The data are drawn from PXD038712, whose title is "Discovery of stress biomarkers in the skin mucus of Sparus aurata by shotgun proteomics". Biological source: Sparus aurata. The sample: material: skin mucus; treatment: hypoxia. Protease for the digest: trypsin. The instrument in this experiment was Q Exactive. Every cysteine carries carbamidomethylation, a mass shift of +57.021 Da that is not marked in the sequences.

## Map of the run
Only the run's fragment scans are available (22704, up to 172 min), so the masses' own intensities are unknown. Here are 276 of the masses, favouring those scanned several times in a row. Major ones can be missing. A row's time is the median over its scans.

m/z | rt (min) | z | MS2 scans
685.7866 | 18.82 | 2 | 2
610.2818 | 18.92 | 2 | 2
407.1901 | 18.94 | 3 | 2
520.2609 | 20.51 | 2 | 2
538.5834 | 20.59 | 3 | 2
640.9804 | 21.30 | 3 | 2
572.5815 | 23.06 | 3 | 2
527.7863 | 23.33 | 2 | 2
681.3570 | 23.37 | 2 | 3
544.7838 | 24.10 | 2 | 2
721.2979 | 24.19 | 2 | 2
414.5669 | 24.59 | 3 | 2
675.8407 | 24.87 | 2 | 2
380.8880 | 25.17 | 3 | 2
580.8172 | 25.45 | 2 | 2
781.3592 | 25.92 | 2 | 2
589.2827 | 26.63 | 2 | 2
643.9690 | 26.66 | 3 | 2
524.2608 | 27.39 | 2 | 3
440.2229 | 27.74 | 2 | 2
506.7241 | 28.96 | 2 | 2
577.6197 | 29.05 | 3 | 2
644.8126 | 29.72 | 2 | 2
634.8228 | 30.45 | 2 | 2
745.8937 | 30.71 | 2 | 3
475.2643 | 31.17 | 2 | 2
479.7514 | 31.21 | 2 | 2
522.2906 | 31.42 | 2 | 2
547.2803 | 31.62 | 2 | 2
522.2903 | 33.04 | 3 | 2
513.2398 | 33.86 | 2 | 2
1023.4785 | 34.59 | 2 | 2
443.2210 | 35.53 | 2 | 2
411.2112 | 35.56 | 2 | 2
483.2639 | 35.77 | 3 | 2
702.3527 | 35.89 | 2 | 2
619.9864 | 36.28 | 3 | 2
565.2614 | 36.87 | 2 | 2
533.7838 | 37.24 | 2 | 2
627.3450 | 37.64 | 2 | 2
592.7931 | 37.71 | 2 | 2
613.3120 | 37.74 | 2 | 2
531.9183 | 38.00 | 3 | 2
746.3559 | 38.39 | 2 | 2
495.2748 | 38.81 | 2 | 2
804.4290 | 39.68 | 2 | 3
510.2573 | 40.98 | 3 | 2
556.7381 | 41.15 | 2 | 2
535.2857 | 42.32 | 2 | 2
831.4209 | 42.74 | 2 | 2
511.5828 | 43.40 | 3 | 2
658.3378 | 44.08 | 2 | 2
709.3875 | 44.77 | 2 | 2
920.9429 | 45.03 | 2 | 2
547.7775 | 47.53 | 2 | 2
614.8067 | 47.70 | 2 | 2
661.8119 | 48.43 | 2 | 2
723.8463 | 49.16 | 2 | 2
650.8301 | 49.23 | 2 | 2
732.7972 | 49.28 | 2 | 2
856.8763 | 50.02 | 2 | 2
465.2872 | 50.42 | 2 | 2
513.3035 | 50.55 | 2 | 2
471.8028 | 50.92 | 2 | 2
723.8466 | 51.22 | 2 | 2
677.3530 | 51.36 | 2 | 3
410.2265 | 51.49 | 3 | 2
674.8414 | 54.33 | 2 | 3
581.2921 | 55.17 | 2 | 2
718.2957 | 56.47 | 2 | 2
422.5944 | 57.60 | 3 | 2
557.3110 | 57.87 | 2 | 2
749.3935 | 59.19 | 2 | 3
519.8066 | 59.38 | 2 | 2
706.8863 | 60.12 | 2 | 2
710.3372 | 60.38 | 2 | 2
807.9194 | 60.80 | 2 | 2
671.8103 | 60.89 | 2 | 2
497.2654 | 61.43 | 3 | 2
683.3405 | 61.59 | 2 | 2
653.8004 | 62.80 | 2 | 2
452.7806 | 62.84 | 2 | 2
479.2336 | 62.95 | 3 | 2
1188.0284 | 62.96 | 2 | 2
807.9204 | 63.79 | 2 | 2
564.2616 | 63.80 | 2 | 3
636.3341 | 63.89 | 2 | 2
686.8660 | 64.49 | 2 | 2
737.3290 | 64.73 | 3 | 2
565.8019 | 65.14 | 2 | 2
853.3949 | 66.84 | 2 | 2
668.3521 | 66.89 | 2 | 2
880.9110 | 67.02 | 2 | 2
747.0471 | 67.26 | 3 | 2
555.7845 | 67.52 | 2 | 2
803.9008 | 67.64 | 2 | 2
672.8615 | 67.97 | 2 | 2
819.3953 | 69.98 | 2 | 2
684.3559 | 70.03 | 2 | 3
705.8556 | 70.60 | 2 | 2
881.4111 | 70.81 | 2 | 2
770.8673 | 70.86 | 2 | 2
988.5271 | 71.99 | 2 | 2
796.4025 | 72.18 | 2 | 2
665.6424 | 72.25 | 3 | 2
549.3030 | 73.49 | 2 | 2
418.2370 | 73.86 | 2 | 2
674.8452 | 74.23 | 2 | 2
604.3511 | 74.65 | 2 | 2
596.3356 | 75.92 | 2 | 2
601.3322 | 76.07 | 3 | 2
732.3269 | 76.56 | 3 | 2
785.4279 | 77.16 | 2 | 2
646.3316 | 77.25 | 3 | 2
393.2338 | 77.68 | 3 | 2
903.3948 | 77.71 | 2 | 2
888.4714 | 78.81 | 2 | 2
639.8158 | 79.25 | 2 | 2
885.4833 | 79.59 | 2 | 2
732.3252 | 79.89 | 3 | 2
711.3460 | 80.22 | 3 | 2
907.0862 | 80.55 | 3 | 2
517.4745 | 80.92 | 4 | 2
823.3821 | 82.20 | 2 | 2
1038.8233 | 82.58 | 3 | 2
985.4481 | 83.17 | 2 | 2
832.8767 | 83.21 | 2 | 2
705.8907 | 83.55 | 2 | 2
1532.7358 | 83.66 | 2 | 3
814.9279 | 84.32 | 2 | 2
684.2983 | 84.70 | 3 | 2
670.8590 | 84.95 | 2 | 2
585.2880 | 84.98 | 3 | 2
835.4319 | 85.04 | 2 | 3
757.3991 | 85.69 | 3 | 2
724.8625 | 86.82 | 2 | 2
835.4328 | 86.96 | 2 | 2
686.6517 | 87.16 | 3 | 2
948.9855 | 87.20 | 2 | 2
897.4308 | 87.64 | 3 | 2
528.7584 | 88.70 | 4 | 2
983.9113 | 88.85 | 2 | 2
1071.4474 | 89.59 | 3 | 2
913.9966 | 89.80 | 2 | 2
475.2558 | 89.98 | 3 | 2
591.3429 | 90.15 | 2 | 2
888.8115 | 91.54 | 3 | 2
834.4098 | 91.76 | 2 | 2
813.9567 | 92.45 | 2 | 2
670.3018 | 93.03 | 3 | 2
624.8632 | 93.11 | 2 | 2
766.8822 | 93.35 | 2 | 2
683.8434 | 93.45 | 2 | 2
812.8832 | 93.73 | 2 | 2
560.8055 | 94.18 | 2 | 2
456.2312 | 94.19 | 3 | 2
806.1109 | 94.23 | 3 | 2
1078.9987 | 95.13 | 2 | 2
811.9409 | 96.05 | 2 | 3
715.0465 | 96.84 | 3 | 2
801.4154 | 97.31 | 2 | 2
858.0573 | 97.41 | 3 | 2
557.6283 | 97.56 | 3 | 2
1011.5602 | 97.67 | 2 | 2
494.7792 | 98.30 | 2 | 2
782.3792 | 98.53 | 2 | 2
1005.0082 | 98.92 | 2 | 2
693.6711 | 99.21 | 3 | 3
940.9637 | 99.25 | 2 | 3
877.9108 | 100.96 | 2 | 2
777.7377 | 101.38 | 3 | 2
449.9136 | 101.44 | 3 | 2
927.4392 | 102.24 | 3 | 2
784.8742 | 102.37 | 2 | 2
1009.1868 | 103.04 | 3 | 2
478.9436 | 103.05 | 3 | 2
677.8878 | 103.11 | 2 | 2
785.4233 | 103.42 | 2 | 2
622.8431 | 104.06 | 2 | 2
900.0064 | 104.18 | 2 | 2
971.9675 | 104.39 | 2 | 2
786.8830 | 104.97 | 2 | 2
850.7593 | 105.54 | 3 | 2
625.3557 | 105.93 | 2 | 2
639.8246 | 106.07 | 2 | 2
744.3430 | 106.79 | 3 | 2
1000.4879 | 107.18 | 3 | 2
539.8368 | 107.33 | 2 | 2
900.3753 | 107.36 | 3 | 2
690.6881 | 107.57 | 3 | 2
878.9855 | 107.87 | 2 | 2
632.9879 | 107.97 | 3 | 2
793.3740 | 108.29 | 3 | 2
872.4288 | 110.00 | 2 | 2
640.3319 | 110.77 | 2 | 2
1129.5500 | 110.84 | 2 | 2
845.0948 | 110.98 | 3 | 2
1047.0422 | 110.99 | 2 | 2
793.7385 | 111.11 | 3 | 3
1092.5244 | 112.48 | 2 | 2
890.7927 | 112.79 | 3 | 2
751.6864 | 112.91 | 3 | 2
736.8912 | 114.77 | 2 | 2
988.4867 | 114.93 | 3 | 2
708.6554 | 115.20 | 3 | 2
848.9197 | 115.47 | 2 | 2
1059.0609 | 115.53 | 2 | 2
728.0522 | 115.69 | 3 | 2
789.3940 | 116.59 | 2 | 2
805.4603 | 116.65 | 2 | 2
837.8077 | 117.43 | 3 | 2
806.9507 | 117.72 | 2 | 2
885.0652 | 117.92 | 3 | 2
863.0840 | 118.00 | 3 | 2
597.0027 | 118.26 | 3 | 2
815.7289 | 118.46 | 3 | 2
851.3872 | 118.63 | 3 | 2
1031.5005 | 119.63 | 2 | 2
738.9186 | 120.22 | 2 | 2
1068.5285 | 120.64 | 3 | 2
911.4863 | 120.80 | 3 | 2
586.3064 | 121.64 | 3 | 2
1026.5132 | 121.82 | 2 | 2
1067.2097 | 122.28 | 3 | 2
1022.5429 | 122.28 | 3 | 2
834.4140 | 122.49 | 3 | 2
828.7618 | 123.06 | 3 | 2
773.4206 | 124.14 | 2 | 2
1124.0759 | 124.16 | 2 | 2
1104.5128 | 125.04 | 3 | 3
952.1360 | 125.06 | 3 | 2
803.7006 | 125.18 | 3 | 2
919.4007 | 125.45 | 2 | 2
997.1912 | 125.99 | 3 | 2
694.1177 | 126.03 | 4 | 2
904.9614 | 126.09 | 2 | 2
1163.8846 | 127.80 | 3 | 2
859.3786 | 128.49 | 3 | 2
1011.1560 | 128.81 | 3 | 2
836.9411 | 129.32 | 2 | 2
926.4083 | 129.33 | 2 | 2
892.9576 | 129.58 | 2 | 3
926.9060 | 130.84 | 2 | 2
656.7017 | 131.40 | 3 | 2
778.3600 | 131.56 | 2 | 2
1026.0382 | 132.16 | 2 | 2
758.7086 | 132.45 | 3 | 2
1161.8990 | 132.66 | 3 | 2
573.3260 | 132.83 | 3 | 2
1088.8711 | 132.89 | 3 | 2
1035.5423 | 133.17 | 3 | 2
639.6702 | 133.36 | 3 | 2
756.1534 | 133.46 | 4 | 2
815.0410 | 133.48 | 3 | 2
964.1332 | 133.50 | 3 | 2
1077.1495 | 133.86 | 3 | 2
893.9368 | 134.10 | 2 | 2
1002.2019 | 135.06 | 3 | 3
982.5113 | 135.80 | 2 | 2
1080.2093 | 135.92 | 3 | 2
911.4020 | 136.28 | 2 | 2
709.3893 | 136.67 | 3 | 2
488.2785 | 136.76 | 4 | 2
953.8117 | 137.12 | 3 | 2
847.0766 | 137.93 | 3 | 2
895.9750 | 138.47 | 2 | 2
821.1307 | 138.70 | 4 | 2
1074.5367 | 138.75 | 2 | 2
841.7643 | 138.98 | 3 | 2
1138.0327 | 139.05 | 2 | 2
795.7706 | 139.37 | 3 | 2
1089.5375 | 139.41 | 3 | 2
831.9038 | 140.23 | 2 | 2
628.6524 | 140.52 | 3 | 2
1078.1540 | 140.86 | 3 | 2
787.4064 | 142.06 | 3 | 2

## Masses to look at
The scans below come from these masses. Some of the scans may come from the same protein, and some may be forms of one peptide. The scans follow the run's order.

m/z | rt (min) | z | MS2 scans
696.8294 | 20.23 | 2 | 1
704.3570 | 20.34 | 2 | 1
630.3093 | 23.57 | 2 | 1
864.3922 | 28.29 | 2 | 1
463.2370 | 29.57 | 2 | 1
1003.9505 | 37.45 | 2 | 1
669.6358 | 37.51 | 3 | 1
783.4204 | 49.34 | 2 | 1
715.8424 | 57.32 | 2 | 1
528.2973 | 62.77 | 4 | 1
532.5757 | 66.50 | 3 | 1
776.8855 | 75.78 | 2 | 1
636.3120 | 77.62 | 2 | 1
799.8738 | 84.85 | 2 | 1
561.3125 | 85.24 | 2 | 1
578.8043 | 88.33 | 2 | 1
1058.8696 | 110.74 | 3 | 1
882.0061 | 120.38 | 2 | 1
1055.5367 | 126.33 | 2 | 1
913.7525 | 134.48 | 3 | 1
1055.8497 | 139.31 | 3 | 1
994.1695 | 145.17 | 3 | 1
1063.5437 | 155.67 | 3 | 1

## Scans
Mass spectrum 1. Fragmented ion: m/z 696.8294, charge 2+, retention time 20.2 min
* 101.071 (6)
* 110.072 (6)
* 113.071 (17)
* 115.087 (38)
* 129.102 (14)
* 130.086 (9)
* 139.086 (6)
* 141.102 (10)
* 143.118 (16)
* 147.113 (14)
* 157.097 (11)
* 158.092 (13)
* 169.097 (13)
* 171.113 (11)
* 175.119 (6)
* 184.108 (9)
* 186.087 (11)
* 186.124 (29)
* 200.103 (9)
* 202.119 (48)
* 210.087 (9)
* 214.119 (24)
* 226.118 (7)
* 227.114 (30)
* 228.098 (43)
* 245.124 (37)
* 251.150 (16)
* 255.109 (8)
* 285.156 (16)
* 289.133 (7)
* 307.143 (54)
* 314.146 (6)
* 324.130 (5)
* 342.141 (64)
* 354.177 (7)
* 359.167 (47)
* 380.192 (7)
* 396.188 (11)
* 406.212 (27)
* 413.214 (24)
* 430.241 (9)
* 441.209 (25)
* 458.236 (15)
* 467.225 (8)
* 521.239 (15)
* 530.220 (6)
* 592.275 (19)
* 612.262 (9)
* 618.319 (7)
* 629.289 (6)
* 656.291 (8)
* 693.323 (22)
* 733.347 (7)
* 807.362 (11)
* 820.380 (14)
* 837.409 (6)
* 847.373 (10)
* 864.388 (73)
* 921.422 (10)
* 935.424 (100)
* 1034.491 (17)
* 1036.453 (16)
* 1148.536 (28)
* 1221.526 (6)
Rank 1: AVNASGEDIVECK isolated at M+1
Confidence: 85%
From: Myosin binding protein C3 (MYBPC3, A0A671UT00)
Peak assignments: y2 (307.143), a2 (143.118), b3 (285.156), y9 (1036.453), y1-H2O (129.102), y1 (147.113), b2 (171.113), y1-NH3 (130.086), b7-NH3 (612.262), y2-H2O (289.133), b7 (629.289)

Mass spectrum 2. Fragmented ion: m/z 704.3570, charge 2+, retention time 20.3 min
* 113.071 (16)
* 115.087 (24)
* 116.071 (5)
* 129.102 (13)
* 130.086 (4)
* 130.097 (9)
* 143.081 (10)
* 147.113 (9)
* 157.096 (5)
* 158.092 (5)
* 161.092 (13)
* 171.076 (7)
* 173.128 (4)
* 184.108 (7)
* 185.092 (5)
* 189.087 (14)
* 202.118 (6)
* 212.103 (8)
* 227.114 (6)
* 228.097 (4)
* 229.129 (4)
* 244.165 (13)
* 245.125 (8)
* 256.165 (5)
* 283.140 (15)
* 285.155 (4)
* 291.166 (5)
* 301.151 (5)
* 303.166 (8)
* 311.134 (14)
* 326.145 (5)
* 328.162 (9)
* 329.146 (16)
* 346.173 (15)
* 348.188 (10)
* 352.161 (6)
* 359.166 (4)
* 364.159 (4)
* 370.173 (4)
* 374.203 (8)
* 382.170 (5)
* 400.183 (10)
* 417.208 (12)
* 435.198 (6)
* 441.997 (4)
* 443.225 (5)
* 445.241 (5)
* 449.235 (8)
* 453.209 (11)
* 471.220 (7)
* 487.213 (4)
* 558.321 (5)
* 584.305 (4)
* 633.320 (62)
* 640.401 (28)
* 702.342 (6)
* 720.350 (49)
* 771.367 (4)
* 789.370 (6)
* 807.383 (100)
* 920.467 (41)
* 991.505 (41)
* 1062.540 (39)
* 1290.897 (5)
Rank 1: TSR[Deamidated]AALSSPSTGGSK
Confidence: 90%
From: Connector enhancer of kinase suppressor of Ras 1 (cnksr1, A0A671VAN0)
Peak assignments: y9 (807.383), y7 (633.320), y8 (720.350), y11 (991.505), y10 (920.467), y12 (1062.540), internal-AA-CO (115.087), b3-NH3 (329.146), b3 (346.173), b2 (189.087), a2 (161.092), y1-H2O (129.102), b4 (417.208), internal-AA (143.081), b4-NH3 (400.183), y4 (348.188), y1 (147.113), b3-H2O (328.162), internal-SR[Deamidated] (245.125), y5 (449.235), b5-NH3 (471.220), b2-H2O (171.076), internal-SR[Deamidated]-H2O (227.114), y8-H2O (702.342), y9-H2O (789.370), internal-AAL (256.165), y3 (291.166), internal-SP (185.092), internal-SP-CO (157.096), y1-NH3 (130.086), b6-NH3 (584.305), internal-R[Deamidated]A (229.129), internal-PSTGGS (487.213)

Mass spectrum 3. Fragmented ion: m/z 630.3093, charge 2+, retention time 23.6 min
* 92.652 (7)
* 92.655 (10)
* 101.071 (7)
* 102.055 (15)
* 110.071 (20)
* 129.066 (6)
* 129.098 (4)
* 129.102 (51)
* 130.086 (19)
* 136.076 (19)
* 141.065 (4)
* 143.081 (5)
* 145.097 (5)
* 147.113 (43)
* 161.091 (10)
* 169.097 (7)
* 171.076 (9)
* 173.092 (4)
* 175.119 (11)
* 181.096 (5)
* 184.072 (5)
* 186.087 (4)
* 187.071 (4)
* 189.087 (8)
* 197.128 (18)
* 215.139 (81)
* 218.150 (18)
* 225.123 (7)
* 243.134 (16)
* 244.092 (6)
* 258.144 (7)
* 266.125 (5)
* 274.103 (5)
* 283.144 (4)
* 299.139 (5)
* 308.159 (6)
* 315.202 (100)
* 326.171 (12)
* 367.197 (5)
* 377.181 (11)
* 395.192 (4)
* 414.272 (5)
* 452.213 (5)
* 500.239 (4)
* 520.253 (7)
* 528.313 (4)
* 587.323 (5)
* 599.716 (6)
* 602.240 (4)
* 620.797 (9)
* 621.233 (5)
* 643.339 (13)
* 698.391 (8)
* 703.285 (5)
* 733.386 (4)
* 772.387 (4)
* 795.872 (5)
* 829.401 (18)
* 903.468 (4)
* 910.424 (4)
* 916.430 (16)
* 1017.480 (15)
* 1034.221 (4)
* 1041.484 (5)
Rank 1: ELTSGEDNVPAK
Confidence: 99%
From: DNA topoisomerase I (TOP1, A0A671W4D3)
Peak assignments: y3 (315.202), a2 (215.139), y1-H2O (129.102), y1 (147.113), y1-NH3 (130.086), y8 (829.401), internal-VP (197.128), y2 (218.150), b2 (243.134), y9 (916.430), a1 (102.055), y10 (1017.480), y6 (643.339), b3-H2O (326.171), internal-TS-CO (161.091), internal-TS-H2O (171.076), internal-TS (189.087), b2-H2O (225.123), internal-PA (169.097), internal-SGE (274.103), y4 (414.272), internal-GE (187.071), y7 (772.387), y5 (528.313), y10-H2O++ (500.239)

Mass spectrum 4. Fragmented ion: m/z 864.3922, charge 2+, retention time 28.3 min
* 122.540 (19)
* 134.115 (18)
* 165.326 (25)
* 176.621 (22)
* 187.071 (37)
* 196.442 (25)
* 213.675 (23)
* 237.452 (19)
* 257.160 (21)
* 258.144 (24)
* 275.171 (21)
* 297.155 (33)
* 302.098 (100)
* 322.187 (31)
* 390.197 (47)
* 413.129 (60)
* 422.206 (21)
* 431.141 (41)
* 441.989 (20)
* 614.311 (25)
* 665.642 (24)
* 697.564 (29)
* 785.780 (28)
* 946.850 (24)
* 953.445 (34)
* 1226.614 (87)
Rank 1: [Acetyl]-SGEDAPAQQQNAVDQK
Confidence: 85%
From: Vesicle amine transport 1 (VAT1, A0A671W5S6)
Peak assignments: internal-GED (302.098), y11 (1226.614), b4-H2O (413.129), y3 (390.197), b4 (431.141), b2 (187.071), internal-PAQ (297.155), y2-NH3 (258.144), y2-H2O (257.160), y2 (275.171)

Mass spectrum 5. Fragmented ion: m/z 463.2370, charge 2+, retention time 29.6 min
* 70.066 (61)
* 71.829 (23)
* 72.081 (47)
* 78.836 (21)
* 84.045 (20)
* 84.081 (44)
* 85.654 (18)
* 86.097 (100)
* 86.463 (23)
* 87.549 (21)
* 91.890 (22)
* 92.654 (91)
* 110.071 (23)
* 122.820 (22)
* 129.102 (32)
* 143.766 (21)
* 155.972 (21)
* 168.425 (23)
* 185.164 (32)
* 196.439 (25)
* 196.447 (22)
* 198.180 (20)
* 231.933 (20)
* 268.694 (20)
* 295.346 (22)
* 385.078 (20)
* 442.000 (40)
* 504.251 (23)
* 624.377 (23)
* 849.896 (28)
Rank 1: no reliable match

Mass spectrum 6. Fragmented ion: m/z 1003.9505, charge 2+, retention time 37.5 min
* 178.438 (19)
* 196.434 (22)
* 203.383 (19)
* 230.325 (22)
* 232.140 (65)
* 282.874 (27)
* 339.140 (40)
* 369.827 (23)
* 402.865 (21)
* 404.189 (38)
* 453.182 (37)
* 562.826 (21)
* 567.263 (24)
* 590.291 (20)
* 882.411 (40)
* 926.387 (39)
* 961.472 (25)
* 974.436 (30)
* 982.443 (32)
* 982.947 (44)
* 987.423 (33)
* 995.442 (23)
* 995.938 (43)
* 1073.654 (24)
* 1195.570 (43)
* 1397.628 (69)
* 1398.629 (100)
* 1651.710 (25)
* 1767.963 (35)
Rank 1: NSHN[Deamidated]RSDSFSGINSVGDGR
Confidence: 55%
Other contenders: N[Deamidated]SHNRSDSFSGINSVGDGR [30%]; NSHNRSDSFSGINSVGDGR isolated at M+1 [5%]
A deamidated peptide is hard to tell from a heavier isotope of the unmodified one.
From: glutamine--fructose-6-phosphate transaminase (isomerizing) (GFPT2, A0A671WFI5)
Peak assignments (first sequence): y14 M+1 (1398.629), y14 (1397.628), y2 (232.140), precursor-NH3++ M+1 (995.938), y12 (1195.570), b3 (339.140), y4 (404.189), y16-NH3 (1651.710), y10 (961.472), precursor-NH3++ (995.442), y6 (590.291)

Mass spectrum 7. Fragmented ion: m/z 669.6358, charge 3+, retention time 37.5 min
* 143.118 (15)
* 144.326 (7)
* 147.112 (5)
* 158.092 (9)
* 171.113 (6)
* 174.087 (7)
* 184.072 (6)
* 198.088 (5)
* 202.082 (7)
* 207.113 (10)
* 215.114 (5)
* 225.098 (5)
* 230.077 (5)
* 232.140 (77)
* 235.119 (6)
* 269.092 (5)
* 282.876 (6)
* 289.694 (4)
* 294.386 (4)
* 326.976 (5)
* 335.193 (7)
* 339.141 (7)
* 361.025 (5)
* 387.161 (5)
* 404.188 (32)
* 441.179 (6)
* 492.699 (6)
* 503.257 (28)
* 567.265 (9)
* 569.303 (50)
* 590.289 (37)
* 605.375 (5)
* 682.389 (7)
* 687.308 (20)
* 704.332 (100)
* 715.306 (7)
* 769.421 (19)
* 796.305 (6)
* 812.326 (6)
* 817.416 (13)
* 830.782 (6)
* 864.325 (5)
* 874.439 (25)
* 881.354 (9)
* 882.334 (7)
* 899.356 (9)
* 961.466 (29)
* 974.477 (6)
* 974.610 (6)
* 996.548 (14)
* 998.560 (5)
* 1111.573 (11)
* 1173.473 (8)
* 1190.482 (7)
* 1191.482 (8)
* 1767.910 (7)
Rank 1: NSHNR[Deamidated]SDSFSGINSVGDGR
Confidence: 98%
From: glutamine--fructose-6-phosphate transaminase (isomerizing) (GFPT2, A0A671WFI5)
Peak assignments: y7 (704.332), y2 (232.140), y6 (590.289), y4 (404.188), y10 (961.466), y5 (503.257), y9 (874.439), y7-NH3 (687.308), internal-GI-CO (143.118), y8 (817.416), b8-H2O (881.354), b8 (899.356), y1-NH3 (158.092), b11 M+1 (1191.482), b8-NH3 (882.334), b2 (202.082), b3 (339.141), y3++ (174.087), b11 (1190.482), b7 (812.326), b2-H2O (184.072), b8-H2O++ (441.179), internal-GI (171.113), internal-GDG (230.077), y2-NH3 (215.114), y4-NH3 (387.161), internal-SH (225.098)

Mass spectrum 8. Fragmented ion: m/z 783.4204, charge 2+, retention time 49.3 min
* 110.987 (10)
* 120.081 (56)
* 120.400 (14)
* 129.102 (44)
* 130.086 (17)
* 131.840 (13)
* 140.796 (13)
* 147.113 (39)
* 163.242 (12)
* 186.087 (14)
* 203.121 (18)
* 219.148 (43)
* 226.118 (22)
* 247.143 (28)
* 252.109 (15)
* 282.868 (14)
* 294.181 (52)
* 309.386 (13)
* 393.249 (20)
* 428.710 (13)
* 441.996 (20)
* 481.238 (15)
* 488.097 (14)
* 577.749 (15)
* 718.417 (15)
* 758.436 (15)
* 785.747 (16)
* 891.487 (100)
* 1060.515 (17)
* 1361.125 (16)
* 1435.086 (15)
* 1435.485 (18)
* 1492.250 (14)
Rank 1: VFEGNKPSNSIVFK
Confidence: 90%
From: Glucose-6-phosphate isomerase (GPI, A0A671TGH4)
Peak assignments: y8 (891.487), imm. F (120.081), y2 (294.181), y1-H2O (129.102), a2 (219.148), y1 (147.113), b2 (247.143), y3 (393.249), y1-NH3 (130.086)

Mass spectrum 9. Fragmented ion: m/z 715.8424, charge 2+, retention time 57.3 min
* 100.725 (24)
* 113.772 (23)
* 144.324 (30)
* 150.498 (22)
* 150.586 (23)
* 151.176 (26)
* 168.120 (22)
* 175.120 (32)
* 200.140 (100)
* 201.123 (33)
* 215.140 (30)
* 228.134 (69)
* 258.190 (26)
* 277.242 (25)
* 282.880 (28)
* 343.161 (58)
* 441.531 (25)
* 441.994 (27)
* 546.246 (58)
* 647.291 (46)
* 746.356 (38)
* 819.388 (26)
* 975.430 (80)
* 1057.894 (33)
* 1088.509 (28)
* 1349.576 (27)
Rank 1: NIDINDVTPNCR
Confidence: 90%
From: 26S proteasome regulatory subunit 8 (PSMC5, A0A671UJ01)
Peak assignments: a2 (200.140), y8 (975.430), b2 (228.134), y4 (546.246), b3 (343.161), y5 (647.291), y6 (746.356), internal-VT (201.123), y1 (175.120), y9 (1088.509)

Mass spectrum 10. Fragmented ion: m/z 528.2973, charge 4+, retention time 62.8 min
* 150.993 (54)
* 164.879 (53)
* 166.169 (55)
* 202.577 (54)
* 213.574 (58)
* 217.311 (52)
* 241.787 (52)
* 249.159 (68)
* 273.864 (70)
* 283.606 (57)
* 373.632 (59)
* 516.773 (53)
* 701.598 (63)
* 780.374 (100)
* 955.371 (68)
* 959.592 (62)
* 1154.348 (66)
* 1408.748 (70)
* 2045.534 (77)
Rank 1: unassigned

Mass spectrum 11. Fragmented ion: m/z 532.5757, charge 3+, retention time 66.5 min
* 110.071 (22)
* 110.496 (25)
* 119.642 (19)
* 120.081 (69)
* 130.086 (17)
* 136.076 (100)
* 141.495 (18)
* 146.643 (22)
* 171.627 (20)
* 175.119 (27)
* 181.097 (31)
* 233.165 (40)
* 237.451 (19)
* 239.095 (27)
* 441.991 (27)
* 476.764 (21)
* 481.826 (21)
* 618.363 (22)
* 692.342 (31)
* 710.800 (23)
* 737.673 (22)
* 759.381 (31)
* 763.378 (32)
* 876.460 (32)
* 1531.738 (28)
Rank 1: YCVCHLATGDMLR
Confidence: 90%
From: Adenylate kinase 2, mitochondrial (AK2, A0A671XBJ9)
Peak assignments: imm. Y (136.076), y8 (876.460), y7 (763.378), y6 (692.342), y1 (175.119), imm. H (110.071)

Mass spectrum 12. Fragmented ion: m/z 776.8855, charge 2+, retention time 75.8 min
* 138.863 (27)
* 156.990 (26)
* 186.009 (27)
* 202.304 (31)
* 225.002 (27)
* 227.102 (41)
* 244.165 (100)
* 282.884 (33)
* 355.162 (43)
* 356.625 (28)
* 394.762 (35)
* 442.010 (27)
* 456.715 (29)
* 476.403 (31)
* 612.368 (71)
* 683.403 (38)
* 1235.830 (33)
Rank 1: EAEPEQWAPASLPK
Confidence: 60%
From: Upstream binding transcription factor, like (ubtfl, A0A671Z4Z0), if the peptide is right
Peak assignments: y2 (244.165), y6 (612.368), internal-PEQ (355.162), y7 (683.403)

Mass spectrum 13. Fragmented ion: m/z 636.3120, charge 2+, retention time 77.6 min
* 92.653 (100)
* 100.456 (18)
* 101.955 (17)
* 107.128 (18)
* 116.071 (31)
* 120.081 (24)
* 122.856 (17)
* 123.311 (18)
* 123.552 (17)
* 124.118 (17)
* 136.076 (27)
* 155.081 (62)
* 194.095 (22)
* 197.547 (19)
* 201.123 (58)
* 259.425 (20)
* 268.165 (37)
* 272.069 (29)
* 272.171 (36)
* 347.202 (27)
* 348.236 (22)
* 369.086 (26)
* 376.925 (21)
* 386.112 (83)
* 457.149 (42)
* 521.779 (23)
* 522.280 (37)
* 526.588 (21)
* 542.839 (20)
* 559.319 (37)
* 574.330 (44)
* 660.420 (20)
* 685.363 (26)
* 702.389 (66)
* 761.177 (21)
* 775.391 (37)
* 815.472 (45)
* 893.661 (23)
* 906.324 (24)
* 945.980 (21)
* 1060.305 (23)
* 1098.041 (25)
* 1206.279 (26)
Rank 1: CQ[Ammonia-loss]NALQQVTAR
Confidence: 40%
Other contenders: CQN[Ammonia-loss]ALQQVTAR [35%]
Localization is not certain.
From: glutamine--fructose-6-phosphate transaminase (isomerizing) (GFPT2, A0A671WFI5), if the peptide is right
Peak assignments (first sequence): b3 (386.112), y6 (702.389), y7 (815.472), y5 (574.330), b4 (457.149), b2 (272.069), y3 (347.202), b3-NH3 (369.086), y6-NH3 (685.363)

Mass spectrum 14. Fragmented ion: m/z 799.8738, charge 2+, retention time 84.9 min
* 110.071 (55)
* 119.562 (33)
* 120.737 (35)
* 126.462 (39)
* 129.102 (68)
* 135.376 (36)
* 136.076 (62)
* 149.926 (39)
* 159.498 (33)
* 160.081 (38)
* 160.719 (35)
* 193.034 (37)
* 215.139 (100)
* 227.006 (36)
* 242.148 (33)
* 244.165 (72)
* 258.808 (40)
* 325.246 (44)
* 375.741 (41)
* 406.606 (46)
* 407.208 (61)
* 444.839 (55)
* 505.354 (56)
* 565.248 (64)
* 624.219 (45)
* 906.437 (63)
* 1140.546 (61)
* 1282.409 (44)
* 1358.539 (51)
Rank 1: ELSEAYEVLSDESK
Confidence: 60%
From: DnaJ heat shock protein family (Hsp40) member B6b (dnajb6b, A0A671VYW1), if the peptide is right
Peak assignments: a2 (215.139), y1-H2O (129.102), y5 (565.248), y8 (906.437), imm. Y (136.076), y10 (1140.546)

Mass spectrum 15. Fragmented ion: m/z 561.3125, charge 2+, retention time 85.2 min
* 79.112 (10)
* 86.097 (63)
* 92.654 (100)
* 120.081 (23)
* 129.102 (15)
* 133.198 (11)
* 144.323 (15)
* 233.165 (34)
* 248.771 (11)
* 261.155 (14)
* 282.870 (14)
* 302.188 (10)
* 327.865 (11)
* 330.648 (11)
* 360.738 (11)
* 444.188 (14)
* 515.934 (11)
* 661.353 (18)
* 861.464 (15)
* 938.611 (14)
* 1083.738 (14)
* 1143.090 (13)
Rank 1: LFSITLADNK
Confidence: 90%
From: a variant or close relative of Ig-like domain-containing protein (LOC115579705, A0A671WZ22)
Peak assignments: imm. L/I (86.097), a2 (233.165), imm. F (120.081), y6 (661.353), y1-H2O (129.102), b8 (861.464), b2 (261.155)

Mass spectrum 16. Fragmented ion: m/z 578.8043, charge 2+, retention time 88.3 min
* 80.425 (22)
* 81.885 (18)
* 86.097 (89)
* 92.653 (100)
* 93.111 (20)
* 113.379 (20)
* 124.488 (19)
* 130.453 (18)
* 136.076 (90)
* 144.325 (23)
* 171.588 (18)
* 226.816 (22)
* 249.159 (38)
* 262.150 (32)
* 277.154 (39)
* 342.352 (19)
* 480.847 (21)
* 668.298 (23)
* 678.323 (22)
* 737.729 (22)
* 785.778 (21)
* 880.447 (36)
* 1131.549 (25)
Rank 1: YLLVSGFDSR
Confidence: 90%
From: Coronin (CORO7, A0A671Y994)
Peak assignments: imm. Y (136.076), imm. L/I (86.097), b2 (277.154), a2 (249.159), y8 (880.447), y2 (262.150), y6 (668.298)

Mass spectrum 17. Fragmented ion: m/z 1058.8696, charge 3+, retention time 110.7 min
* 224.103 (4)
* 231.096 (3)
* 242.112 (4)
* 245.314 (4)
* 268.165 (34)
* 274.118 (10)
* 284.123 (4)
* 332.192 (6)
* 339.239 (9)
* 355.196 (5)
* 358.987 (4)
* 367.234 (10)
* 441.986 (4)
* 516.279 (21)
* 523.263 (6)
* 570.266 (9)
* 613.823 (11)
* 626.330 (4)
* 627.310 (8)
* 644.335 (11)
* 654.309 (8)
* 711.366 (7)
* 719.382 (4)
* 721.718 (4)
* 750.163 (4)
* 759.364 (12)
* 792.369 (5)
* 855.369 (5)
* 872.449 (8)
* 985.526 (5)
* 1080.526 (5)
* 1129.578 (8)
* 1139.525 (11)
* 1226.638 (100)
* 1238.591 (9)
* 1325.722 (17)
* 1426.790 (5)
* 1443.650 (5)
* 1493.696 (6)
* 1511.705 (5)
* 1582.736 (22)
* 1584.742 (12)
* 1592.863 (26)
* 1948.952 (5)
Rank 1: ISNAHTIGCNAVSWAPAVVPGSLIDQPSGQK
Confidence: 90%
From: Protein SEC13 homolog (SEC13, A0A671U550)
Peak assignments: y12 (1226.638), internal-PAV (268.165), y16 (1592.863), b15 (1582.736), y5 (516.279), y13 (1325.722), y7 (759.364), y12++ (613.823), b11 (1139.525), y6 (644.335), internal-PAVV (367.234), internal-SW (274.118), b11++ (570.266), b12 (1238.591), y11 (1129.578), y6-NH3 (627.310), y8 (872.449), b13-H2O++ (654.309), b14-H2O (1493.696), y3 (332.192), b5 (523.263), y9 (985.526), b14 (1511.705), b19 (1948.952), internal-PGSL (355.196), internal-PGS-H2O (224.103), internal-PGS (242.112), y6-H2O (626.330), b7-H2O (719.382)

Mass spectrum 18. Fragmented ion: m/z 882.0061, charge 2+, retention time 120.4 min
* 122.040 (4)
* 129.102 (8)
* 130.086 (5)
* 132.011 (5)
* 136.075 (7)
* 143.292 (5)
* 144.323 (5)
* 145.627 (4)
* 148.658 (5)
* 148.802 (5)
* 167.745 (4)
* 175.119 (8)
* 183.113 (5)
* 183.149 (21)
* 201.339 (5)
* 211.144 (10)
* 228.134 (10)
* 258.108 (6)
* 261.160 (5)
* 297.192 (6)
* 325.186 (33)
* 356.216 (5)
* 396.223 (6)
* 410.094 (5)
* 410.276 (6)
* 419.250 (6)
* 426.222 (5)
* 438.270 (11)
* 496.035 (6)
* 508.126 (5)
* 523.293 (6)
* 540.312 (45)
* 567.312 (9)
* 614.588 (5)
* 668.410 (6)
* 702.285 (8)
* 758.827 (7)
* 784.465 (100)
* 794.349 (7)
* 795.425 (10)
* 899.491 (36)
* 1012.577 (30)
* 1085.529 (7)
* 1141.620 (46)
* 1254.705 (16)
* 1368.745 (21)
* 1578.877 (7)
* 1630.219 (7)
Rank 1: LAPLNLEIDPTIQAVR
Confidence: 99%
From: Cytoskeletal type II keratin 8 (A0A1S6JYS2)
Peak assignments: y7 (784.465), y10 (1141.620), y8 (899.491), internal-PLN (325.186), y9 (1012.577), y12 (1368.745), internal-PL-CO (183.149), y11 (1254.705), internal-PLNL (438.270), internal-LN (228.134), internal-PL (211.144), internal-PLNLE (567.312), y1 (175.119), y14 (1578.877), internal-APLN (396.223), internal-LEI (356.216)

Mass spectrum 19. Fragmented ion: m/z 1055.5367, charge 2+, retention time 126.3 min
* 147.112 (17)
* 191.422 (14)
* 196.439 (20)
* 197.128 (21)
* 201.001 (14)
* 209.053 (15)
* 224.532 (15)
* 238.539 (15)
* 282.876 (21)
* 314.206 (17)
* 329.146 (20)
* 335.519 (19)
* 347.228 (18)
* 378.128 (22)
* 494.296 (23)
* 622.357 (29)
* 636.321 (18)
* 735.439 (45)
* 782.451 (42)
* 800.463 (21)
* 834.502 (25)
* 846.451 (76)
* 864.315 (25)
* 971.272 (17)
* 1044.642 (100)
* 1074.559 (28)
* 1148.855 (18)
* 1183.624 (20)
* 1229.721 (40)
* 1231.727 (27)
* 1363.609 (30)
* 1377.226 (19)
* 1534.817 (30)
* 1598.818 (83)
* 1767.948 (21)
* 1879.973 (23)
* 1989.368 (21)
Rank 1: FDDFNNQGQPLVIQFTVK
Confidence: 99%
From: Calreticulin (CALR, A0A671VE88)
Peak assignments: y9 (1044.642), y6 (735.439), y11 (1229.721), y5 (622.357), y7 (834.502), b7-NH3 (864.315), y4 (494.296), b3 (378.128), y3 (347.228), y1 (147.112)

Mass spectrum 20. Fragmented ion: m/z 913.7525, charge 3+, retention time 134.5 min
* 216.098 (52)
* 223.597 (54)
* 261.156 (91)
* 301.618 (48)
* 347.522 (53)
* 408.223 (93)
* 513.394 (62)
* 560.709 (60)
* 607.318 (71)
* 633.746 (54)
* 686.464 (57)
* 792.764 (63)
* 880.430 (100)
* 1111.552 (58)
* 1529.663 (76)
Rank 1: IFDKPDFADDYSNTMVSWAQFNK
Confidence: 60%
From: Signal transducer and activator of transcription (stat6, A0A671XTV0), if the peptide is right
Peak assignments: y7 (880.430), y3 (408.223), b2 (261.156), y5 (607.318)

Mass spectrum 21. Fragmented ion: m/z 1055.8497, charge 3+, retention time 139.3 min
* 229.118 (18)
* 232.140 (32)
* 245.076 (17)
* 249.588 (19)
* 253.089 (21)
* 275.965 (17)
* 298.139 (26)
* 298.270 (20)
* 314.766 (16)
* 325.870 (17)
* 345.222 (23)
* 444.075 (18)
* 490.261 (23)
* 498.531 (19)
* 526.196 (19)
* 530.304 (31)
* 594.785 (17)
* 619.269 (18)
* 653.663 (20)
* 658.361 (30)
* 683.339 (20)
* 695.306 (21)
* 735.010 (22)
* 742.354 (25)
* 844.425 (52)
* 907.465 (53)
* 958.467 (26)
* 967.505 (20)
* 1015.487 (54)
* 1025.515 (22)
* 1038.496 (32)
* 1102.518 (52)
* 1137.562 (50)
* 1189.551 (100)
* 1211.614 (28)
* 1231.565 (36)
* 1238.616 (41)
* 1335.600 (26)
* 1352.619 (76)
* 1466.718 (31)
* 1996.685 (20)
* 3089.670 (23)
Rank 1: IASGNDHLVMVTLEGYLYSSGNGEQGQLGR
Confidence: 99%
From: Regulator of chromosome condensation 1 (RCC1, A0A671W5U6)
Peak assignments: y12 (1189.551), y13 (1352.619), y10 (1015.487), b9 (907.465), y11 (1102.518), y8 (844.425), b11 (1137.562), b12 (1238.616), b10 (1038.496), y2 (232.140), y5 (530.304), y6 (658.361), y13-NH3 (1335.600), y9 (958.467), y3 (345.222), b7 (695.306)

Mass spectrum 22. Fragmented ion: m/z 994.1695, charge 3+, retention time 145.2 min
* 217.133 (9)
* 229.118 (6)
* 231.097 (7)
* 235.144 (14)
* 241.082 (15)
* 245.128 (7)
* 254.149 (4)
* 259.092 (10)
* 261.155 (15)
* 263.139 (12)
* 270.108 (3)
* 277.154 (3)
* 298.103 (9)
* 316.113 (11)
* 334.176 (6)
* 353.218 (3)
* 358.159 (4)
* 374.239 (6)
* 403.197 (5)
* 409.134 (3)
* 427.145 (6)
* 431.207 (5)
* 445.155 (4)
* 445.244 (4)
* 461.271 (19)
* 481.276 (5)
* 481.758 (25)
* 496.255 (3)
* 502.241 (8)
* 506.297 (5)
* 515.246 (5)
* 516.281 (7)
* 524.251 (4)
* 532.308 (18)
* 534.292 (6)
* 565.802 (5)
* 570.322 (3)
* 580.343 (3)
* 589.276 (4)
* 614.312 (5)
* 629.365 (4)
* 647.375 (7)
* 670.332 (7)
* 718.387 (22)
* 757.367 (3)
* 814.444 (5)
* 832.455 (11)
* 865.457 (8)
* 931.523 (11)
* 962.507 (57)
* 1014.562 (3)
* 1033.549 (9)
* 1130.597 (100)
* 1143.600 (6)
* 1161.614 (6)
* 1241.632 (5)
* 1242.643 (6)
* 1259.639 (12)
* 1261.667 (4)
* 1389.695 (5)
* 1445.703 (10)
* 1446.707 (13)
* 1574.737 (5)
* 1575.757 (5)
Rank 1: VFGAHQSHQVAPLTDVYQQQKDELNK
Confidence: 60%
From: RING-type E3 ubiquitin transferase (trim101, A0A671Z1L8), if the peptide is right
Peak assignments: y9 (1130.597), y2 (261.155), b12 (1259.639), b12-H2O M+1 (1242.643), y3 (374.239), y9++ (565.802), b12-H2O (1241.632)

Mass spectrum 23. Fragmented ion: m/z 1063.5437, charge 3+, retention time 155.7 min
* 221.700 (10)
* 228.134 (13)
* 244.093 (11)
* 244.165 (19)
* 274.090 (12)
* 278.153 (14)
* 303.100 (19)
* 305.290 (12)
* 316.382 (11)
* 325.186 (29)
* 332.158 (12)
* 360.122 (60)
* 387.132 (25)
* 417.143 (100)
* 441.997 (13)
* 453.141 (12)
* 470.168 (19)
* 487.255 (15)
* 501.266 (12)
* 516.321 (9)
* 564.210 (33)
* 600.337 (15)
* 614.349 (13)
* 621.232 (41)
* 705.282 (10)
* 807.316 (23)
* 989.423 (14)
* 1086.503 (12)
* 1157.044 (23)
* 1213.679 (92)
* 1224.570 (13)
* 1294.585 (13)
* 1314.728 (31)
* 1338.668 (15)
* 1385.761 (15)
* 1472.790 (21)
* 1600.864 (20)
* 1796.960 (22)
Rank 1: [Acetyl]-MEGGFGWSLASLNPVQSATPFIEIIEQPK
Confidence: 90%
From: V-rel avian reticuloendotheliosis viral oncogene homolog A (rela, A0A671TMQ7)
Peak assignments: b4 (417.143), y10 (1213.679), b3 (360.122), b6 (621.232), b5 (564.210), y11 (1314.728), internal-LNP (325.186), b7 (807.316), y16 (1796.960), y13 (1472.790), y14 (1600.864), b2 (303.100), y2 (244.165), y12 (1385.761), internal-PFIE (487.255), internal-PFIEI (600.337), b9-H2O (989.423), internal-LN (228.134), y5 (614.349), y4 (501.266), internal-EGG (244.093)

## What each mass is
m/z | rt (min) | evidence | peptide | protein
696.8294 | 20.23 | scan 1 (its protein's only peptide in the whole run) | AVNASGEDIVECK isolated at M+1 | MYBPC3 (rests on one peptide)
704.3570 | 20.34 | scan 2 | TSR[Deamidated]AALSSPSTGGSK | cnksr1
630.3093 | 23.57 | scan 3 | ELTSGEDNVPAK | TOP1
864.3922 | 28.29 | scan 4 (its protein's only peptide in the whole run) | [Acetyl]-SGEDAPAQQQNAVDQK | VAT1 (rests on one peptide)
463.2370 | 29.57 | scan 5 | unknown | -
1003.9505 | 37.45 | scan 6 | NSHN[Deamidated]RSDSFSGINSVGDGR (uncertain) | GFPT2
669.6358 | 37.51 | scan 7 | NSHNR[Deamidated]SDSFSGINSVGDGR | GFPT2
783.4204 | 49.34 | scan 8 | VFEGNKPSNSIVFK | GPI
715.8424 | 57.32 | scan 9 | NIDINDVTPNCR | PSMC5
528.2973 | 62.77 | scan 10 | unknown | -
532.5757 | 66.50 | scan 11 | YCVCHLATGDMLR | AK2
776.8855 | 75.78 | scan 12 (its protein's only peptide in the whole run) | EAEPEQWAPASLPK (uncertain) | ubtfl, if the peptide is right (rests on one peptide)
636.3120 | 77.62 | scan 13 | CQ[Ammonia-loss]NALQQVTAR (only a guess) | GFPT2, if the peptide is right
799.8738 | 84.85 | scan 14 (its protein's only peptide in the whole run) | ELSEAYEVLSDESK (uncertain) | dnajb6b, if the peptide is right (rests on one peptide)
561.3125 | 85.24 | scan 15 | LFSITLADNK | a variant or close relative of Ig-like domain-containing protein (A0A671WZ22)
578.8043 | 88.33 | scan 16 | YLLVSGFDSR | CORO7
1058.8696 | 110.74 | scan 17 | ISNAHTIGCNAVSWAPAVVPGSLIDQPSGQK | SEC13
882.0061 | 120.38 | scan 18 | LAPLNLEIDPTIQAVR | Cytoskeletal type II keratin 8 (A0A1S6JYS2)
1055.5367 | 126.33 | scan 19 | FDDFNNQGQPLVIQFTVK | CALR
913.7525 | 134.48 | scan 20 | IFDKPDFADDYSNTMVSWAQFNK (uncertain) | stat6, if the peptide is right
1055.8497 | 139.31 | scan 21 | IASGNDHLVMVTLEGYLYSSGNGEQGQLGR | RCC1
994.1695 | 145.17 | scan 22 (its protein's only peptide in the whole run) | VFGAHQSHQVAPLTDVYQQQKDELNK (uncertain) | trim101, if the peptide is right (rests on one peptide)
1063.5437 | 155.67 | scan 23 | [Acetyl]-MEGGFGWSLASLNPVQSATPFIEIIEQPK | rela